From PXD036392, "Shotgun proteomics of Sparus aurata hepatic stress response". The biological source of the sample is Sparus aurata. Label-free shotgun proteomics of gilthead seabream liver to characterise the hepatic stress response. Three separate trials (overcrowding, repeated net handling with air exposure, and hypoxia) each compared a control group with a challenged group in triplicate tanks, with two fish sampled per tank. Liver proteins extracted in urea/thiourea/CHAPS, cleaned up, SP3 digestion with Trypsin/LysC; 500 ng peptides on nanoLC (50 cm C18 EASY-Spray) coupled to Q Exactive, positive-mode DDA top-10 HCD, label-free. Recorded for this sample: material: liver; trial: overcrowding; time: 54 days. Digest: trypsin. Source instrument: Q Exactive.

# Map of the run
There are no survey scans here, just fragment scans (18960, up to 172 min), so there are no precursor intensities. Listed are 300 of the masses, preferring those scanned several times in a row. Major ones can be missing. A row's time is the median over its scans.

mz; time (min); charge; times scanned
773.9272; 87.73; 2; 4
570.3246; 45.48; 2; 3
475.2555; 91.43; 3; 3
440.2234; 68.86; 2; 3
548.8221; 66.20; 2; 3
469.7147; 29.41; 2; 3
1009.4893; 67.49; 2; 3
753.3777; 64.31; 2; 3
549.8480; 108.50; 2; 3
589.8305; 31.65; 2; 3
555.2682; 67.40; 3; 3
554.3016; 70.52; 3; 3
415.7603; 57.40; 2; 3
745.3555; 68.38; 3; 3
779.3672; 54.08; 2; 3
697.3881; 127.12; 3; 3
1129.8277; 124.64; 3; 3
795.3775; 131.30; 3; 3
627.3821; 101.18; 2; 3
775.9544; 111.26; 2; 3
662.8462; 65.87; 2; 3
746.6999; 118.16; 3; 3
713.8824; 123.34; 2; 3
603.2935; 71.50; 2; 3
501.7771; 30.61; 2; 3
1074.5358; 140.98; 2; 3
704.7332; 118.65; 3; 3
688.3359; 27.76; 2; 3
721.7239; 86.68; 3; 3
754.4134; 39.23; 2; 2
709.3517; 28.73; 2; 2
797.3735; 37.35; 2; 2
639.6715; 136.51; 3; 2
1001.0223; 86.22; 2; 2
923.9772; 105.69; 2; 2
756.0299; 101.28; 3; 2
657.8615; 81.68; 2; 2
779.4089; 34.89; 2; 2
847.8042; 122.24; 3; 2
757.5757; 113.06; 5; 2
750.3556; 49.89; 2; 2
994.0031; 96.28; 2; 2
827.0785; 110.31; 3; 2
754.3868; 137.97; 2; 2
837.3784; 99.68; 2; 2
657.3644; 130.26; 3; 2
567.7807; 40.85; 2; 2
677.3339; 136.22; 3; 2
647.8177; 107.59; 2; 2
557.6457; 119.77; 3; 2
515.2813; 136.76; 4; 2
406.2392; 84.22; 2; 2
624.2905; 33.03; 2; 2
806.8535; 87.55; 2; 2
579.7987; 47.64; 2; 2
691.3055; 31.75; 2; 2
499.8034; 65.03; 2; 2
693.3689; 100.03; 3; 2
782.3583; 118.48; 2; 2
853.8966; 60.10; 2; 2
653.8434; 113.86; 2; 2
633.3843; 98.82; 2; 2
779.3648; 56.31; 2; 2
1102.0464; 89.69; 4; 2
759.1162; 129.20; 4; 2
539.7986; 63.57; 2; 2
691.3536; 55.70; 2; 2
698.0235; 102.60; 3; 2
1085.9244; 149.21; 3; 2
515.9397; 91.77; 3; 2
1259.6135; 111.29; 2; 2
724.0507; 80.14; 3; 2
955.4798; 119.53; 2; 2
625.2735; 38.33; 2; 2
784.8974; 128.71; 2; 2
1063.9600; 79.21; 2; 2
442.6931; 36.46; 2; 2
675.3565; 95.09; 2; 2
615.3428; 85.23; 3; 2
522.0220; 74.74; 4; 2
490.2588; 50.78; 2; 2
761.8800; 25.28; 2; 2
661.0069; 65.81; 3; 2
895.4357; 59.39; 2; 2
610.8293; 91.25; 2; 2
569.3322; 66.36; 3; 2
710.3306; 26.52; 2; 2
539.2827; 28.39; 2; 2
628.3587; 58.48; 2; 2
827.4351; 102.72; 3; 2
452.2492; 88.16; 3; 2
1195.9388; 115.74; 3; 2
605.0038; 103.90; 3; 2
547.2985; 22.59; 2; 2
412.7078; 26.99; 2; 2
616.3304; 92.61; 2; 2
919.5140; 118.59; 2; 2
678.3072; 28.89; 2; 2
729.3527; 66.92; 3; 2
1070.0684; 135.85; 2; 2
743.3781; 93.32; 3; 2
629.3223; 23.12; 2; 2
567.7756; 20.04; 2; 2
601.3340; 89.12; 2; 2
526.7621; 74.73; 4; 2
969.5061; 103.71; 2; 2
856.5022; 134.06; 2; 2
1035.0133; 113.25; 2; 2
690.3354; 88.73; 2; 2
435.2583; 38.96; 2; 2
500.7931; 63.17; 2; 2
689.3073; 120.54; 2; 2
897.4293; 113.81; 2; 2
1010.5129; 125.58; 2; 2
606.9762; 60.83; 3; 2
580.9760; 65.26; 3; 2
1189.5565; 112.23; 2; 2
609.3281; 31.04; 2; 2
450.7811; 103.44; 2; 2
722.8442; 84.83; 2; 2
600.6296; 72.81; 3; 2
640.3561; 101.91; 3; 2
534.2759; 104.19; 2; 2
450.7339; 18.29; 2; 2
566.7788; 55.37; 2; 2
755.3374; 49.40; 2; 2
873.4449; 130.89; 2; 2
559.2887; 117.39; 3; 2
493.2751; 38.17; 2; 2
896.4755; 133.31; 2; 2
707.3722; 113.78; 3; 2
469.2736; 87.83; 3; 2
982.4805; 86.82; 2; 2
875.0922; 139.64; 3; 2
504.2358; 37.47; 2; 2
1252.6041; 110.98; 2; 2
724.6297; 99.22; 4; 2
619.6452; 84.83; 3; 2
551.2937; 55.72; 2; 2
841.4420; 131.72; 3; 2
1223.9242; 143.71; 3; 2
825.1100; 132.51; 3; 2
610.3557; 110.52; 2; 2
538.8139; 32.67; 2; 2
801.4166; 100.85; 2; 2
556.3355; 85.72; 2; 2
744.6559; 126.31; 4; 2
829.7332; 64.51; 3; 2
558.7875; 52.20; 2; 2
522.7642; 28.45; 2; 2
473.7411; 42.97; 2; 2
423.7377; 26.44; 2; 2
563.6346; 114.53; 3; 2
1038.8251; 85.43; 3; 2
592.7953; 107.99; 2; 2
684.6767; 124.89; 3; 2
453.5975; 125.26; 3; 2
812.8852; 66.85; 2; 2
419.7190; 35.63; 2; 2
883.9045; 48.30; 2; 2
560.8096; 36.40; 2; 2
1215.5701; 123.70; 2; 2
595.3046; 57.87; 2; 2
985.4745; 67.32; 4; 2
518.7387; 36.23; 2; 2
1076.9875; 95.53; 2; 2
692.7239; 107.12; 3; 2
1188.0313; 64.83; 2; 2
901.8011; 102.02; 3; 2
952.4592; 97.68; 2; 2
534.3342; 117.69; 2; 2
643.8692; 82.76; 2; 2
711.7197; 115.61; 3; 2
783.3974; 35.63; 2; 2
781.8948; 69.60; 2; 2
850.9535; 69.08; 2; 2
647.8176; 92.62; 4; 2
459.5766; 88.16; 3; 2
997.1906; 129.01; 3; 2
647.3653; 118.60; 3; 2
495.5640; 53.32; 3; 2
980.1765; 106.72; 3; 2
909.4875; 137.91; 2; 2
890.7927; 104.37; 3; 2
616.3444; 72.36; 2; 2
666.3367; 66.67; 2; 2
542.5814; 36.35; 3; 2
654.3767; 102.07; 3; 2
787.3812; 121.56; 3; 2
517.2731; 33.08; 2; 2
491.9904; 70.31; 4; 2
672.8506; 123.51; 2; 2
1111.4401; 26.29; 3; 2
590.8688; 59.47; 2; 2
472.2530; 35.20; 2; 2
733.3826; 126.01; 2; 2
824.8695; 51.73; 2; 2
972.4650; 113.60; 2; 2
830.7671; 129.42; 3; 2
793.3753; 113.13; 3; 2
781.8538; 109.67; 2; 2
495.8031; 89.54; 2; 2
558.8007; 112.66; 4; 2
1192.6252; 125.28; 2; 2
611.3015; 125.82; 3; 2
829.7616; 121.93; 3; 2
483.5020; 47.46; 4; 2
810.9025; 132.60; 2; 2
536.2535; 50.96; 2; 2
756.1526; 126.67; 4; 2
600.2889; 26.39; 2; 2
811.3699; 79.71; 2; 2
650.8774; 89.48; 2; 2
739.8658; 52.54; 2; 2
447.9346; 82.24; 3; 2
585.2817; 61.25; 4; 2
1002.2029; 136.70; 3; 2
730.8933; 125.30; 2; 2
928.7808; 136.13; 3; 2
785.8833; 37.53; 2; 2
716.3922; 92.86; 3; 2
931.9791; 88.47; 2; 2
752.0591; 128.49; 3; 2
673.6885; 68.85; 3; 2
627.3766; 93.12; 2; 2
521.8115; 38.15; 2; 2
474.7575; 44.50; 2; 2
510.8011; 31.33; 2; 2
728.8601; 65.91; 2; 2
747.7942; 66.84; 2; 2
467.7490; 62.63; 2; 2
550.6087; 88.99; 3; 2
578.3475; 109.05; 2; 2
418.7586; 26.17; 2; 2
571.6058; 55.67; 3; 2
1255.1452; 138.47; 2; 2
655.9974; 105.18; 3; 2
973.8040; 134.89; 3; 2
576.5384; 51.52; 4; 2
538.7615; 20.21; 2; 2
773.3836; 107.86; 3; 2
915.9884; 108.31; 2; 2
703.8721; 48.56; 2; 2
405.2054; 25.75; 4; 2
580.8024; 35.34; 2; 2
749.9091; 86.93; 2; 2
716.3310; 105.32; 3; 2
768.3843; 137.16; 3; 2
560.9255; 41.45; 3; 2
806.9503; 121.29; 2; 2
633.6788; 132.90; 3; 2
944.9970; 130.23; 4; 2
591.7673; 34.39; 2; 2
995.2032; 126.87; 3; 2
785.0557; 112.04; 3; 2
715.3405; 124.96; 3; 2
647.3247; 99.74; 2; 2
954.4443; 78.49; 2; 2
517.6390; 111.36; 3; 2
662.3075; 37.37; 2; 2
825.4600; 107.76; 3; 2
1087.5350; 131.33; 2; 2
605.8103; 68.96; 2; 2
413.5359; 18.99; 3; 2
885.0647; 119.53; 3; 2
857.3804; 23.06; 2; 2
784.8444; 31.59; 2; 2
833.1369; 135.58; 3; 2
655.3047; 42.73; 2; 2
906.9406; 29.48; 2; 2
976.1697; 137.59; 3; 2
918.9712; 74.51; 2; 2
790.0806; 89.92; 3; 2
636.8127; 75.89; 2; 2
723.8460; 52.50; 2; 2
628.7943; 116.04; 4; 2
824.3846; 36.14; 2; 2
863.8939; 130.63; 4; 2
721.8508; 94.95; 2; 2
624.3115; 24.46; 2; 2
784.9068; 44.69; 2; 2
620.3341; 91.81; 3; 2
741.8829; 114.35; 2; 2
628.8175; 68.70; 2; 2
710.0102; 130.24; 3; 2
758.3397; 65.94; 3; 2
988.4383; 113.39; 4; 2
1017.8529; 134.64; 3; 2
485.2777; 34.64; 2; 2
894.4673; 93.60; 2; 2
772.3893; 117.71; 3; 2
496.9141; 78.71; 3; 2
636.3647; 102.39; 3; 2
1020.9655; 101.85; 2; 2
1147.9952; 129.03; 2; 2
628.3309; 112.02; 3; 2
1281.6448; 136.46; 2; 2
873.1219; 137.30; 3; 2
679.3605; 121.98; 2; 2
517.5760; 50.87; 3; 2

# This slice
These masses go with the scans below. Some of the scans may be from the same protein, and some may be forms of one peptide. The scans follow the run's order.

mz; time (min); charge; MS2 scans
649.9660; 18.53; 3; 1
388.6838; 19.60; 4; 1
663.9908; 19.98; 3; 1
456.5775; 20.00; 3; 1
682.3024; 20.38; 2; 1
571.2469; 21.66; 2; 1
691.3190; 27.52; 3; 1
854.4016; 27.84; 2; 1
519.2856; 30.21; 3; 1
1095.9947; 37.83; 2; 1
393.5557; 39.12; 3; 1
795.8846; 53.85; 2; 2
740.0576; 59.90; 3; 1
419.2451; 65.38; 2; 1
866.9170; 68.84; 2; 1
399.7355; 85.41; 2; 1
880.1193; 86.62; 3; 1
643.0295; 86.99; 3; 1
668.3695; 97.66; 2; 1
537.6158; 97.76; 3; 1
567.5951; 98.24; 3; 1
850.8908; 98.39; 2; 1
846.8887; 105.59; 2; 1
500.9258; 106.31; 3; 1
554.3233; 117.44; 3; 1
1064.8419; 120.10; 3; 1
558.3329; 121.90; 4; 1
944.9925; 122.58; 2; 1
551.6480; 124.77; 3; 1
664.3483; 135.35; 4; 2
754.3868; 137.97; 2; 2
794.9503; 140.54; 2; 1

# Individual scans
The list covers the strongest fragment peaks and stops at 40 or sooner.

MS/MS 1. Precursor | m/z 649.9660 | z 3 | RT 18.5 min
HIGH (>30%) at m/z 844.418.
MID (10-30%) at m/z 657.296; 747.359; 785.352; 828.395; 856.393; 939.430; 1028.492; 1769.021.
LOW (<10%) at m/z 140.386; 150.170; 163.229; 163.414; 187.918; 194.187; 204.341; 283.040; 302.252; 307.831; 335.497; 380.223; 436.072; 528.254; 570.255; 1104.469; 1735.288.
Ion assignments:
mz,ion
747.36,y7
844.42,y8 +P
528.25,b4
657.30,b5 +E
785.35,b6 +Q
856.39,b7 +A
1104.47,b9 +TM[Oxidation]
939.43,b8-H2O
828.40,a7
570.26,int PDNTAA
First choice: ERNQEQATM[Oxidation]PDNTAAQK
Certainty: 90%

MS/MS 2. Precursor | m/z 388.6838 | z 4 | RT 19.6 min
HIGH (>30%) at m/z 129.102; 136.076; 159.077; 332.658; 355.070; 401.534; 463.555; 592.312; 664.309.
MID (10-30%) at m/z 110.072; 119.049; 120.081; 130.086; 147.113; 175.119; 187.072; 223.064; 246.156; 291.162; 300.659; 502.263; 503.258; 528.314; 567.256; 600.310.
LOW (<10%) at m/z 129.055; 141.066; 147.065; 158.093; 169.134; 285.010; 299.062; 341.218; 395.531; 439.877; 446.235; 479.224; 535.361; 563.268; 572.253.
Ion assignments:
mz,ion
175.12,y1 +R
246.16,y2 +A
446.24,y4 +AE
401.53,y10(3+)
439.88,y11(3+) +D
463.56,y12(3+) +A
158.09,y1-NH3
136.08,imm. Y
First choice: YADERDRAEAEAR
Certainty: 99%

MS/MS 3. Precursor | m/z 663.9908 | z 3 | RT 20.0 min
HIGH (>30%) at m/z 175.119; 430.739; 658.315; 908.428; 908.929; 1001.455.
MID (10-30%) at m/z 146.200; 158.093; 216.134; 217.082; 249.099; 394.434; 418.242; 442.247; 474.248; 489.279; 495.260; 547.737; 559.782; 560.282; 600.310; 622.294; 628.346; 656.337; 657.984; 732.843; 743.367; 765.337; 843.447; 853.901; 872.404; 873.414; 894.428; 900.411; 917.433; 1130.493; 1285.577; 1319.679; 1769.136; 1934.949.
Ion assignments:
mz,ion
175.12,y1 +R
418.24,y4 +TAA
489.28,y5 +A
430.74,y8(2+) +SQR
495.26,y9(2+) +E
559.78,y10(2+) +E
917.43,y16(2+)
656.34,b5
743.37,b6 +S
872.40,b7 +E
1001.46,b8 +E
1130.49,b9 +E
908.43,b16(2+)
158.09,y1-NH3
843.45,y8-NH3
628.35,a5
657.98,prec-H2O(3+)
658.32,prec-NH3(3+)
217.08,int ES
873.41,b7 M+1
908.93,b16(2+) M+1
First choice: RQLEESEEESQRATAAR
Certainty: 99%

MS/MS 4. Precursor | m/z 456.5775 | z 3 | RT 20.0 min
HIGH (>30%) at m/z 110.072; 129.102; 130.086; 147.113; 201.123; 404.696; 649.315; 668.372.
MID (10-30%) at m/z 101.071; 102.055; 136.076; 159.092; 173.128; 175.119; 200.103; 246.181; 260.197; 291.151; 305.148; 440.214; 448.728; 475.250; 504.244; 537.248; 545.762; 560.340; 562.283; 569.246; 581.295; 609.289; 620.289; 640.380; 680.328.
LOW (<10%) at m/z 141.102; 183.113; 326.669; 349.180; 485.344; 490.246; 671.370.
Ion assignments:
mz,ion
147.11,y1 +K
260.20,y2 +L
560.34,y5 +AQT
609.29,b4
305.15,b4(2+)
680.33,b5 +A
404.70,b6(2+) +Q
440.21,b7(2+) +A
504.24,b8(2+) +Q
129.10,y1-H2O
130.09,y1-NH3
671.37,y6-NH3
545.76,b9-H2O(2+)
581.30,a4
200.10,int AQ
101.07,imm. Q
102.06,imm. E
110.07,imm. H
159.09,imm. W
First choice: WREHAQAQTLK
Certainty: 99%

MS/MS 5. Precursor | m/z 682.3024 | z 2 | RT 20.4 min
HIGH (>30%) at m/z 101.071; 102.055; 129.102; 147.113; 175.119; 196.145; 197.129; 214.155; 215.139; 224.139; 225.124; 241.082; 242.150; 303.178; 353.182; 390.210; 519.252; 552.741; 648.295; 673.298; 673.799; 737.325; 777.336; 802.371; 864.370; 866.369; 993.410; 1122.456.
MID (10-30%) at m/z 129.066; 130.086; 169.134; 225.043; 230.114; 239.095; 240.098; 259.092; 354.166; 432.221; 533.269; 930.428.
Ion assignments:
mz,ion
175.12,y1 +R
303.18,y2 +Q
390.21,y3 +S
519.25,y4 +E
648.30,y5 +E
777.34,y6 +E
864.37,y7 +S
993.41,y8 +E
1122.46,y9 +E
242.15,b2 +QL
224.14,b2-H2O
225.12,b2-NH3
353.18,b3-H2O
354.17,b3-NH3
101.07,a1
214.16,a2
673.30,prec-H2O(2+)
241.08,int EE-H2O
259.09,int EE
102.06,imm. E
673.80,prec-H2O(2+) M+1
First choice: QLEESEEESQR
Certainty: 99%

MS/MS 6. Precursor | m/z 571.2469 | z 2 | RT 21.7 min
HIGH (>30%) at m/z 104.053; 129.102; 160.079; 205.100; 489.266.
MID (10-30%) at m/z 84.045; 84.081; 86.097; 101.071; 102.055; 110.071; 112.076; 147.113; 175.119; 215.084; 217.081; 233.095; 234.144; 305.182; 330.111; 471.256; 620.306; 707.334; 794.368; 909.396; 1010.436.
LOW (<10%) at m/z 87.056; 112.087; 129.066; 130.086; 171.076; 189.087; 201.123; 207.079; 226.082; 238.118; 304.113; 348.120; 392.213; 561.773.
Ion assignments:
mz,ion
147.11,y1 +K
234.14,y2 +S
305.18,y3 +A
392.21,y4 +S
489.27,y5 +P
620.31,y6 +M
707.33,y7 +S
794.37,y8 +S
909.40,y9 +D
1010.44,y10 +T
233.10,b2 +MT
348.12,b3 +D
129.10,y1-H2O
130.09,y1-NH3
471.26,y5-H2O
215.08,b2-H2O
330.11,b3-H2O
205.10,a2
189.09,int TD-CO
217.08,int TD
304.11,int TDS
84.08,imm. K-NH3
104.05,imm. M
First choice: MTDSSMPSASK
Certainty: 99%

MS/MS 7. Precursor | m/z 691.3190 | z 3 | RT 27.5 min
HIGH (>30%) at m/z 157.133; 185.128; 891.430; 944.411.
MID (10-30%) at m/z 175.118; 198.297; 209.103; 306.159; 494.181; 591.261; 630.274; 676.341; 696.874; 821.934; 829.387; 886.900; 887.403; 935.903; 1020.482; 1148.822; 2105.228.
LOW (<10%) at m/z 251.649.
Ion assignments:
mz,ion
175.12,y1 +R
306.16,y2 +M
676.34,y5 +IQE
891.43,y7 +SQ
1020.48,y8 +E
829.39,y13(2+)
886.90,y14(2+) +D
944.41,y15(2+) +D
185.13,b2 +AI
591.26,b10(2+)
935.90,y15-NH3(2+)
157.13,a2
887.40,y14(2+) M+1
First choice: AIDDENRTHESQIQEMR
Certainty: 99%

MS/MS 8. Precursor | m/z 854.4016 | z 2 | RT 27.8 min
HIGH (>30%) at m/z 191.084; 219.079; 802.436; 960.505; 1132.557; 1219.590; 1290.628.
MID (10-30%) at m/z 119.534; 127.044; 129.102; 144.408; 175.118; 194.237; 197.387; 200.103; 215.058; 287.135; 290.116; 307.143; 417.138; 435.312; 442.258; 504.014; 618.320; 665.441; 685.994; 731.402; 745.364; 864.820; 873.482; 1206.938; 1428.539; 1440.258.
Ion assignments:
mz,ion
175.12,y1 +R
618.32,y5
731.40,y6 +L
802.44,y7 +A
873.48,y8 +A
960.51,y9 +S
1132.56,y11 +GD
1219.59,y12 +S
1290.63,y13 +A
745.36,y15(2+) +AQ
219.08,b2 +SM
290.12,b3 +A
191.08,a2
200.10,int AQ
287.14,int QAS
First choice: SMAQASGDSAALDEAKR
Certainty: 99%

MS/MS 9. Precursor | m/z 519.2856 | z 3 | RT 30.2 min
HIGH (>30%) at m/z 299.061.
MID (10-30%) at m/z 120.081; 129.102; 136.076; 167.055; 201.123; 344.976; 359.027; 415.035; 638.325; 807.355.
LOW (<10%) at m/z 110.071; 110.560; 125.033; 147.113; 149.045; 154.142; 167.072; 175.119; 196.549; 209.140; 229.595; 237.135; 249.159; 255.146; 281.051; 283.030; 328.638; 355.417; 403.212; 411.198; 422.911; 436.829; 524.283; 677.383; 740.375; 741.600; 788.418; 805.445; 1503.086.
Ion assignments:
mz,ion
147.11,y1 +K
677.38,y6
805.45,y7 +Q
237.14,b2 +HV
411.20,b4 +SS
524.28,b5 +L
638.33,b6 +N
129.10,y1-H2O
788.42,y7-NH3
209.14,a2
110.07,imm. H
First choice: HVSSLNIQLSDSKK
Certainty: 99%

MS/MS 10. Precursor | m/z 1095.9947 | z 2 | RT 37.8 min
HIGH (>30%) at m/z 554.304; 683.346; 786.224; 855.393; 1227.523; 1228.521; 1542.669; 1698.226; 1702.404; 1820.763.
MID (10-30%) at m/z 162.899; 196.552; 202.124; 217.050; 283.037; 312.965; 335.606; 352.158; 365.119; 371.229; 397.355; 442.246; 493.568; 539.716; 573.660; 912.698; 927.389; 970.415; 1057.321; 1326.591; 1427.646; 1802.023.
Ion assignments:
mz,ion
554.30,y5
683.35,y6 +E
855.39,y8 +GD
970.42,y9 +D
1227.52,y11 +EQ
1326.59,y12 +V
1427.65,y13 +T
1542.67,y14 +D
1820.76,y16 +DY
371.23,b3 +IKE
1228.52,y11 M+1
First choice: IKEDYDTVEQDGDEPGPQR
Certainty: 99%

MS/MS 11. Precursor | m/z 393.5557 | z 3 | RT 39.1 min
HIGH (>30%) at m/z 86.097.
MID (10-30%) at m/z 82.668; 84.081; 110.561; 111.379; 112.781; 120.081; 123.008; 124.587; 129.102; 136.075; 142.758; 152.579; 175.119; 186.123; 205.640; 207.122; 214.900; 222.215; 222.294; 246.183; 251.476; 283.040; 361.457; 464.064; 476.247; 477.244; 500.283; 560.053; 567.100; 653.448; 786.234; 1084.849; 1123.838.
Ion assignments:
mz,ion
175.12,y1 +R
476.25,y4 +SVD
186.12,b2 +KG
477.24,b4 +QY
84.08,imm. K-NH3
86.10,imm. L/I
136.08,imm. Y
First choice: KGQYILSVDR
Certainty: 90%

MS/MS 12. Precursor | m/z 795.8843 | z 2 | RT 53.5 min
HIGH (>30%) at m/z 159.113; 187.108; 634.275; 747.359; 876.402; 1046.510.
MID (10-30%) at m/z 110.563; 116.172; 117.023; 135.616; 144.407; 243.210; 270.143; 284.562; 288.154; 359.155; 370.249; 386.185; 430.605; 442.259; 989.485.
Ion assignments:
mz,ion
634.28,y5
747.36,y6 +L
876.40,y7 +E
989.49,y8 +L
1046.51,y9 +G
187.11,b2 +SV
288.15,b3 +T
270.14,b3-H2O
159.11,a2
359.16,int TEQ
First choice: SVTEQGLELSNEER
Certainty: 99%

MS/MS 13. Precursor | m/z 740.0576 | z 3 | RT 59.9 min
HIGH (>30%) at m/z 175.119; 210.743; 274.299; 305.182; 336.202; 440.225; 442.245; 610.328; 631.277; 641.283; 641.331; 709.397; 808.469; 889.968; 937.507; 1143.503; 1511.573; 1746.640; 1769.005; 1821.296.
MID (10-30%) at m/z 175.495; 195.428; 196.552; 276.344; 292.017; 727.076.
Ion assignments:
mz,ion
175.12,y1 +R
641.33,y11(2+)
889.97,y16(2+)
440.23,b4
610.33,b6 +AV
709.40,b7 +V
937.51,b9 +ID
First choice: RAPDAVVIDSTTRDQAALYR
Certainty: 90%

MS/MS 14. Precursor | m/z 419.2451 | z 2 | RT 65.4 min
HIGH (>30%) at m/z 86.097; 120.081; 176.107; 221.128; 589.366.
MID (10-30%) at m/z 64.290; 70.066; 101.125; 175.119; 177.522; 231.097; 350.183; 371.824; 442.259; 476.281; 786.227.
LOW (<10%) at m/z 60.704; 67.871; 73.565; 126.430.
Ion assignments:
mz,ion
175.12,y1 +R
476.28,y4 +STL
589.37,y5 +L
221.13,a2
86.10,imm. L/I
120.08,imm. F
First choice: FTLSTLR
Certainty: 95%

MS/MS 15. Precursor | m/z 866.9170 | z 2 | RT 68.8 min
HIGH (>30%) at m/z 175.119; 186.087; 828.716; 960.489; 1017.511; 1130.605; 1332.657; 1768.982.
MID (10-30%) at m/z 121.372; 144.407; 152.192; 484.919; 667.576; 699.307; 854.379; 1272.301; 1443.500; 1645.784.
Ion assignments:
mz,ion
175.12,y1 +R
960.49,y8
1017.51,y9 +G
1130.61,y10 +I
1332.66,y12 +SD
186.09,b2 +NA
First choice: NANTSDIGLEC[Carbamidomethyl]VGVQR
Certainty: 90%

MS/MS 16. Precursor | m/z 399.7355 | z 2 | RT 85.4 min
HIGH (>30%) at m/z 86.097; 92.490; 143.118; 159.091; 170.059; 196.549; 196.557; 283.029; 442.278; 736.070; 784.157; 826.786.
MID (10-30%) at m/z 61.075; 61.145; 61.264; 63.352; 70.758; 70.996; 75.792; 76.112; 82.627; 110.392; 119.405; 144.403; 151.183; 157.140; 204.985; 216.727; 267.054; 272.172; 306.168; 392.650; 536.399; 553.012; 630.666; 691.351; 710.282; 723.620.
Ion assignments:
mz,ion
272.17,y2 +PR
442.28,y4 +GL
306.17,y5-NH3(2+)
143.12,a2
86.10,imm. L/I
159.09,imm. W
First choice: GLWGLPR
Certainty: 85%

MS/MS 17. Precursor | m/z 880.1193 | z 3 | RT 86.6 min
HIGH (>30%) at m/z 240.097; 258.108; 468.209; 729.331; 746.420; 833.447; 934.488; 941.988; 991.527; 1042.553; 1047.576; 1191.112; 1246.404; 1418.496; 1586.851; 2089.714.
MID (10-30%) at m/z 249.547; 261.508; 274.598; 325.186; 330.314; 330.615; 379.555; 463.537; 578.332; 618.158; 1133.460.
Ion assignments:
mz,ion
746.42,y6
833.45,y7 +S
934.49,y8 +T
1047.58,y9 +L
1586.85,y15
1191.11,y23(2+)
258.11,b2 +EQ
240.10,b2-H2O
468.21,b4-H2O
First choice: EQLDATVGTHPGSAQVLTSLTQTQR
Certainty: 90%

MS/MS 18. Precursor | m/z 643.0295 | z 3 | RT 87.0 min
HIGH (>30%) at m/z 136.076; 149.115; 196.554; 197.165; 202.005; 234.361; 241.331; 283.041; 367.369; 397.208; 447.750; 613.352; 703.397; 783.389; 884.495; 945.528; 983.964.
Ion assignments:
mz,ion
703.40,y6
945.53,y8 +EL
613.35,b5
First choice: KLEELVGNVELLEEGKK
Certainty: 60%

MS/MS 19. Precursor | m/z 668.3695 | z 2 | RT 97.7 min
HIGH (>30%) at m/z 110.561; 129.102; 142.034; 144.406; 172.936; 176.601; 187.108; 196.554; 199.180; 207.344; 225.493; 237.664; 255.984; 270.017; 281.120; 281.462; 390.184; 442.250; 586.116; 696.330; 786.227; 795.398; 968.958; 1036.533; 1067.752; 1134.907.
Ion assignments:
mz,ion
696.33,y6
795.40,y7 +V
1036.53,y9 +LQ
187.11,b2 +SV
First choice: SVLLQVAESAYR
Certainty: 90%

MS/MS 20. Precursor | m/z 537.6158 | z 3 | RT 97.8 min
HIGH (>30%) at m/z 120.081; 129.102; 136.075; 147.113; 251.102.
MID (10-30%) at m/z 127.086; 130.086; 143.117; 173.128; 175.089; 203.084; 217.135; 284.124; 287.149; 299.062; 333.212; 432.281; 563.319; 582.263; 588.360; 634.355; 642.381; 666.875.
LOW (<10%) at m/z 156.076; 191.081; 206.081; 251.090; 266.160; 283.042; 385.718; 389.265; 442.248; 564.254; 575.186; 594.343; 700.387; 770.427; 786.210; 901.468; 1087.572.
Ion assignments:
mz,ion
147.11,y1 +K
333.21,y3 +SV
432.28,y4 +V
563.32,y5 +M
634.36,y6 +A
666.88,y12(2+)
582.26,b4
129.10,y1-H2O
130.09,y1-NH3
564.25,b4-H2O
251.10,a2
175.09,int AM-CO
203.08,int AM
120.08,imm. F
136.08,imm. Y
First choice: DYFRLPGQAMVSVK
Certainty: 99%

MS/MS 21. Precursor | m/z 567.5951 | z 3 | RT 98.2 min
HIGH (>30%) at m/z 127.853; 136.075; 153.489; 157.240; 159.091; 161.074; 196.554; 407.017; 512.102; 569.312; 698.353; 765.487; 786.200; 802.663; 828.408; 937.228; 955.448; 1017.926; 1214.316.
Ion assignments:
mz,ion
569.31,y5
698.35,y6 +E
955.45,y8 +QE
161.07,a2
159.09,imm. W
First choice: GMEEWIQEESGHLR
Certainty: 60%

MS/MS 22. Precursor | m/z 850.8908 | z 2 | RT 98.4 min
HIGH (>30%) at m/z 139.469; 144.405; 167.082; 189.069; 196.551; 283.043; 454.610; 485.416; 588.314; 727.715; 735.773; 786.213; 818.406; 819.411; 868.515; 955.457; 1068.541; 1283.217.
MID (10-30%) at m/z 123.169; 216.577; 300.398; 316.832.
Ion assignments:
mz,ion
955.46,y8
1068.54,y9 +I
189.07,b2 +GM
First choice: GMEEWIQEESGHLR
Certainty: 60%

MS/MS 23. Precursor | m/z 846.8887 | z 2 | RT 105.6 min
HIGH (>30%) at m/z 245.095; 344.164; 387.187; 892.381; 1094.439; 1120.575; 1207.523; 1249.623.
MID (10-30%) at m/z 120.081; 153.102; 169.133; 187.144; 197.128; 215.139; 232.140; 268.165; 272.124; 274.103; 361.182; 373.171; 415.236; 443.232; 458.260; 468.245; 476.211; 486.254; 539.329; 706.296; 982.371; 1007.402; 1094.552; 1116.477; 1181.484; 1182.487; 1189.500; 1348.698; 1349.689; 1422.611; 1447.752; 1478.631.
Ion assignments:
mz,ion
232.14,y2 +GR
361.18,y3 +E
476.21,y4 +D
706.30,y6 +TE
892.38,y7 +W
1007.40,y8 +D
1094.44,y9 +S
1207.52,y10 +L
1478.63,y13 +GDV
215.14,b2 +LT
387.19,b4 +GD
486.25,b5 +V
1189.50,y10-H2O
197.13,b2-H2O
468.25,b5-H2O
187.14,a2
458.26,a5
272.12,int GDV
274.10,int TGD
373.17,int TGDV
First choice: LTGDVLSDWTEDEGR
Certainty: 99%

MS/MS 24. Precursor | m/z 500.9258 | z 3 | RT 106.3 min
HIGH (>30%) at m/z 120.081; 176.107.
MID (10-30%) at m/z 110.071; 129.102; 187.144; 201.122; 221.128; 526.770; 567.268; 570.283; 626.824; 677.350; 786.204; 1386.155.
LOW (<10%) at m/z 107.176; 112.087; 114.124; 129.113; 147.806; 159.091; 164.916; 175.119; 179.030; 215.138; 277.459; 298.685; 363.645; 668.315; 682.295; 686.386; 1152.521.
Ion assignments:
mz,ion
175.12,y1 +R
567.27,y5
682.30,y6 +D
526.77,y9(2+) +TLR
570.28,y10(2+) +S
626.82,y11(2+) +L
677.35,y12(2+) +T
221.13,a2
187.14,int TL-CO
201.12,int LS
215.14,int TL
112.09,imm. R-NH3
120.08,imm. F
129.11,imm. R
First choice: FTLSTLRDFGMGR
Certainty: 99%

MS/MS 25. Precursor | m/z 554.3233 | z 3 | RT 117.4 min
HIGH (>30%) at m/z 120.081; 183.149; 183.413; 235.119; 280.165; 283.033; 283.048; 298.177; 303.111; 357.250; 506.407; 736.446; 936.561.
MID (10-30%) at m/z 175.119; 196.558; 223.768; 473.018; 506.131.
Ion assignments:
mz,ion
175.12,y1 +R
736.45,y6
936.56,y8 +SL
303.11,b3 +MGN
280.17,int PLS-H2O
298.18,int PLS
First choice: MGNIVPLSLPHITIR
Certainty: 90%

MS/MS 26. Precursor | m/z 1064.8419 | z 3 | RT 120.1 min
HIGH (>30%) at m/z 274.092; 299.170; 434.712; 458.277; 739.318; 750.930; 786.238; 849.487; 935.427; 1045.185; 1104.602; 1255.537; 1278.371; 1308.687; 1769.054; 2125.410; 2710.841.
Ion assignments:
mz,ion
849.49,y8
1104.60,y11 +PGT
1308.69,y13 +FG
739.32,b6
1255.54,b11
299.17,int LGQ
First choice: MNNHELLGQSMIESGNEFGPGTAYGNALIK
Certainty: 60%

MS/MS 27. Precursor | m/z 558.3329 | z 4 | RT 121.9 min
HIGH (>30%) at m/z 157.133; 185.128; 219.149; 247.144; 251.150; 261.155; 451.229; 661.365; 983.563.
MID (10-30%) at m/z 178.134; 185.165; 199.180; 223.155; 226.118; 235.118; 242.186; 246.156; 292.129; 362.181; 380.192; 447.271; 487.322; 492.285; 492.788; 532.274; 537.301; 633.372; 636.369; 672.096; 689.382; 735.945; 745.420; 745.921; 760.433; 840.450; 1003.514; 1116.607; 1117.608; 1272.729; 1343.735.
Ion assignments:
mz,ion
537.30,y5
636.37,y6 +V
983.56,y9 +PHI
492.29,y9(2+)
735.95,y13(2+)
251.15,b2 +HI
380.19,b3 +E
451.23,b4 +A
226.12,b4(2+)
661.37,b6 +PL
760.43,b7 +V
362.18,b3-H2O
223.16,a2
633.37,a6
219.15,int VF-CO
235.12,int PH
242.19,int IK
247.14,int VF
292.13,int GYA
447.27,int PHIV
492.79,y9(2+) M+1
First choice: HIEAPLVFVIKPHIVGYAVK
Certainty: 90%

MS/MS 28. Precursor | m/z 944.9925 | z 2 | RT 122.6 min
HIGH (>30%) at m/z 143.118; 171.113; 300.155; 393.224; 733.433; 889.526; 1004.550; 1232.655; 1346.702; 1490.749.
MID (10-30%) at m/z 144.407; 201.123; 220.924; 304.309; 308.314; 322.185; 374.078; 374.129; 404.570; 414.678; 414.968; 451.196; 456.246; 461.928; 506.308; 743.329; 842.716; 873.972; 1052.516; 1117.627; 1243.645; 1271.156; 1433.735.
Ion assignments:
mz,ion
322.19,y2 +FR
393.22,y3 +A
506.31,y4 +I
733.43,y6 +NI
889.53,y8 +GV
1004.55,y9 +D
1117.63,y10 +I
1232.66,y11 +D
1346.70,y12 +N
1433.74,y13 +S
1490.75,y14 +G
171.11,b2 +AV
300.16,b3 +E
456.25,b5 +VG
143.12,a2
374.13,int GSND
First choice: AVEVGSNDIDGVNIIAFR
Certainty: 99%

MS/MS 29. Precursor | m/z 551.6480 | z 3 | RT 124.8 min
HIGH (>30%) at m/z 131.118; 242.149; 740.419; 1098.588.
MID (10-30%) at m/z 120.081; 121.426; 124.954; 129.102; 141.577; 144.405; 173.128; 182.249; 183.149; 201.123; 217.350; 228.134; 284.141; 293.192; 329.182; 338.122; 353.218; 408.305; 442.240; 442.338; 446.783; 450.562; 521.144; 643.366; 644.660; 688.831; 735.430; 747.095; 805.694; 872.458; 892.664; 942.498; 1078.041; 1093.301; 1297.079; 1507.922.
Ion assignments:
mz,ion
643.37,y5
740.42,y6 +P
942.50,y8 +AM
1098.59,y10 +GV
242.15,b2 +LQ
329.18,b3 +S
228.13,int GVA
120.08,imm. F
First choice: LQSIIGVAMPLFHAR
Certainty: 90%

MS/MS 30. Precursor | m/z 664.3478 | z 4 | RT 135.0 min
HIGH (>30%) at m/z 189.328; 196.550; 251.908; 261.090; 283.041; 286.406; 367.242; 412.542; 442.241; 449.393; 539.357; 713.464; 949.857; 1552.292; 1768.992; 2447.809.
Ion assignments:
mz,ion
713.46,y6
261.09,b2 +EM
First choice: EMC[Carbamidomethyl]SEFKLVFQQTLAEKLPSIR
Certainty: 50%

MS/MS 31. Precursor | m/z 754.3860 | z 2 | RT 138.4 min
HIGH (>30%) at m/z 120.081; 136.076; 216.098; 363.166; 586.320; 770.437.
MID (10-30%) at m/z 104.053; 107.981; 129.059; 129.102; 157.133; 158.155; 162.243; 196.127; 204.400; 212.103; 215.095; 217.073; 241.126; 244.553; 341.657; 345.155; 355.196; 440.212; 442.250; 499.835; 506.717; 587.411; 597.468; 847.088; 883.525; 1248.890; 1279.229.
Ion assignments:
mz,ion
586.32,y5
770.44,y7 +AL
883.53,y8 +I
216.10,b2 +NT
363.17,b3 +F
129.10,y1-H2O
345.16,b3-H2O
212.10,int PN
440.21,int PNLD
104.05,imm. M
120.08,imm. F
First choice: NTFMMIALPNLDK
Certainty: 90%

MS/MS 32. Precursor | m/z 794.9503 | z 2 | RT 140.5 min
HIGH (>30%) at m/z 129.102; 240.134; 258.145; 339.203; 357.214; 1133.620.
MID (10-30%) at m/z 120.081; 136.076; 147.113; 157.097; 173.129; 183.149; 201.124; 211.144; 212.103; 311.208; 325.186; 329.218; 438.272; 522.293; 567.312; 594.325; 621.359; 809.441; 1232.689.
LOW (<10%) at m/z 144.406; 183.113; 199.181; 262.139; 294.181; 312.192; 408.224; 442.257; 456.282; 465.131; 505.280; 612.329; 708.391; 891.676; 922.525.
Ion assignments:
mz,ion
147.11,y1 +K
262.14,y2 +D
522.29,y4 +LF
621.36,y5 +V
708.39,y6 +S
809.44,y7 +T
922.53,y8 +L
1133.62,y10 +PN
567.31,y10(2+)
1232.69,y11 +V
157.10,b2 +GV
258.15,b3 +T
357.21,b4 +V
456.28,b5 +V
240.13,b3-H2O
339.20,b4-H2O
438.27,b5-H2O
129.10,a2
329.22,a4
173.13,int VT-CO
183.11,int VT-H2O
201.12,int VT
212.10,int PN
325.19,int PNL
120.08,imm. F
First choice: GVTVVPNLTSVLFDK
Certainty: 99%

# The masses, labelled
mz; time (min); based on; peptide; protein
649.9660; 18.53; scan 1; ERNQEQATM[Oxidation]PDNTAAQK; MYH11
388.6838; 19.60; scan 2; YADERDRAEAEAR; MYH11
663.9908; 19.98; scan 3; RQLEESEEESQRATAAR; MYH11
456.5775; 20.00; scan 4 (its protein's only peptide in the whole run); WREHAQAQTLK; TRAM1L1 (rests on one peptide)
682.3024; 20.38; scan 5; QLEESEEESQR; MYH11
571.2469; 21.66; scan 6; MTDSSMPSASK; MYH11
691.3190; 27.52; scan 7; AIDDENRTHESQIQEMR; MYH11
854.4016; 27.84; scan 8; SMAQASGDSAALDEAKR; NOMO2
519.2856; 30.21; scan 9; HVSSLNIQLSDSKK; MYH11
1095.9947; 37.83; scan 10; IKEDYDTVEQDGDEPGPQR; RBM8A
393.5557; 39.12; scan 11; KGQYILSVDR; KMO
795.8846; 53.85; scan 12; SVTEQGLELSNEER; YWHAB
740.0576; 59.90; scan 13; RAPDAVVIDSTTRDQAALYR; HSD17B4
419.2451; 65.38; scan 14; FTLSTLR; Cytochrome P450, family 2, subfamily Y, polypeptide 3 (A0A671WT51)
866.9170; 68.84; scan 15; NANTSDIGLEC[Carbamidomethyl]VGVQR; TXNRD1
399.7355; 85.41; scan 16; GLWGLPR; CSAD
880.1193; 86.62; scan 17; EQLDATVGTHPGSAQVLTSLTQTQR; TXNRD1
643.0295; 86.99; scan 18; KLEELVGNVELLEEGKK (uncertain); MYH11, if the peptide is right
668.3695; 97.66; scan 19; SVLLQVAESAYR; SLC25A12
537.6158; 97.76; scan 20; DYFRLPGQAMVSVK; KMO
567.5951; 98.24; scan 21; GMEEWIQEESGHLR (uncertain); Cytochrome P450, family 2, subfamily Y, polypeptide 3 (A0A671WT51), if the peptide is right
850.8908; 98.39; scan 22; GMEEWIQEESGHLR (uncertain); Cytochrome P450, family 2, subfamily Y, polypeptide 3 (A0A671WT51), if the peptide is right
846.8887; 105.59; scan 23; LTGDVLSDWTEDEGR; aspdh
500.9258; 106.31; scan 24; FTLSTLRDFGMGR; Cytochrome P450, family 2, subfamily Y, polypeptide 3 (A0A671WT51)
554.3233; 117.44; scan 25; MGNIVPLSLPHITIR; Cytochrome P450, family 2, subfamily P, polypeptide 6 (A0A671V956)
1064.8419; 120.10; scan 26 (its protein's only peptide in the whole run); MNNHELLGQSMIESGNEFGPGTAYGNALIK (uncertain); SH3GLB1, if the peptide is right (rests on one peptide)
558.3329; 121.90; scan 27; HIEAPLVFVIKPHIVGYAVK; TMT1A
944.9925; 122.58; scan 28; AVEVGSNDIDGVNIIAFR; NOMO2
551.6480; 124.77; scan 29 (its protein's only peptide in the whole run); LQSIIGVAMPLFHAR; mogat3a (rests on one peptide)
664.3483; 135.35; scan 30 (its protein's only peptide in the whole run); EMC[Carbamidomethyl]SEFKLVFQQTLAEKLPSIR (uncertain); Stonustoxin subunit alpha-like (A0A671WFE9), if the peptide is right (rests on one peptide)
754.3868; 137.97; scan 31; NTFMMIALPNLDK; KMO
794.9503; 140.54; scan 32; GVTVVPNLTSVLFDK; Cytochrome P450, family 2, subfamily P, polypeptide 6 (A0A671V956)

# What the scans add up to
- Scans 1, 2, 3, 5, 6, 7 and 9: 7 peptides of Myosin, heavy chain 11a, smooth muscle (MYH11, A0A671WNR2). These scans cover residues 357-373, 627-637, 1175-1191, 1358-1371, 1470-1482 and 1887-1903 of its 1974 residues. Scan 18 may belong here too.
- Scans 8 and 28: 2 peptides of NODAL modulator 1 (NOMO2, A0A671U6Y2). These scans cover residues 1034-1051 and 1195-1211 of its 1248 residues.
- Scans 11, 20 and 31: 3 peptides of Kynurenine 3-monooxygenase (KMO, A0A671TRG2). These scans cover residues 105-114, 222-234 and 279-292 of its 471 residues.
- Scans 14 and 24: 2 peptides of Cytochrome P450, family 2, subfamily Y, polypeptide 3 (LOC115575969, A0A671WT51). These scans cover residues 158-170 of its 522 residues. Scans 21 and 22 may belong here too.
- Scans 15 and 17: 2 peptides of Thioredoxin reductase 1, cytoplasmic (TXNRD1, A0A671WLF3). These scans cover residues 309-324 and 478-502 of its 513 residues.
- Scans 25 and 32: 2 peptides of Cytochrome P450, family 2, subfamily P, polypeptide 6 (LOC115591593, A0A671V956). These scans cover residues 397-411 and 423-437 of its 527 residues.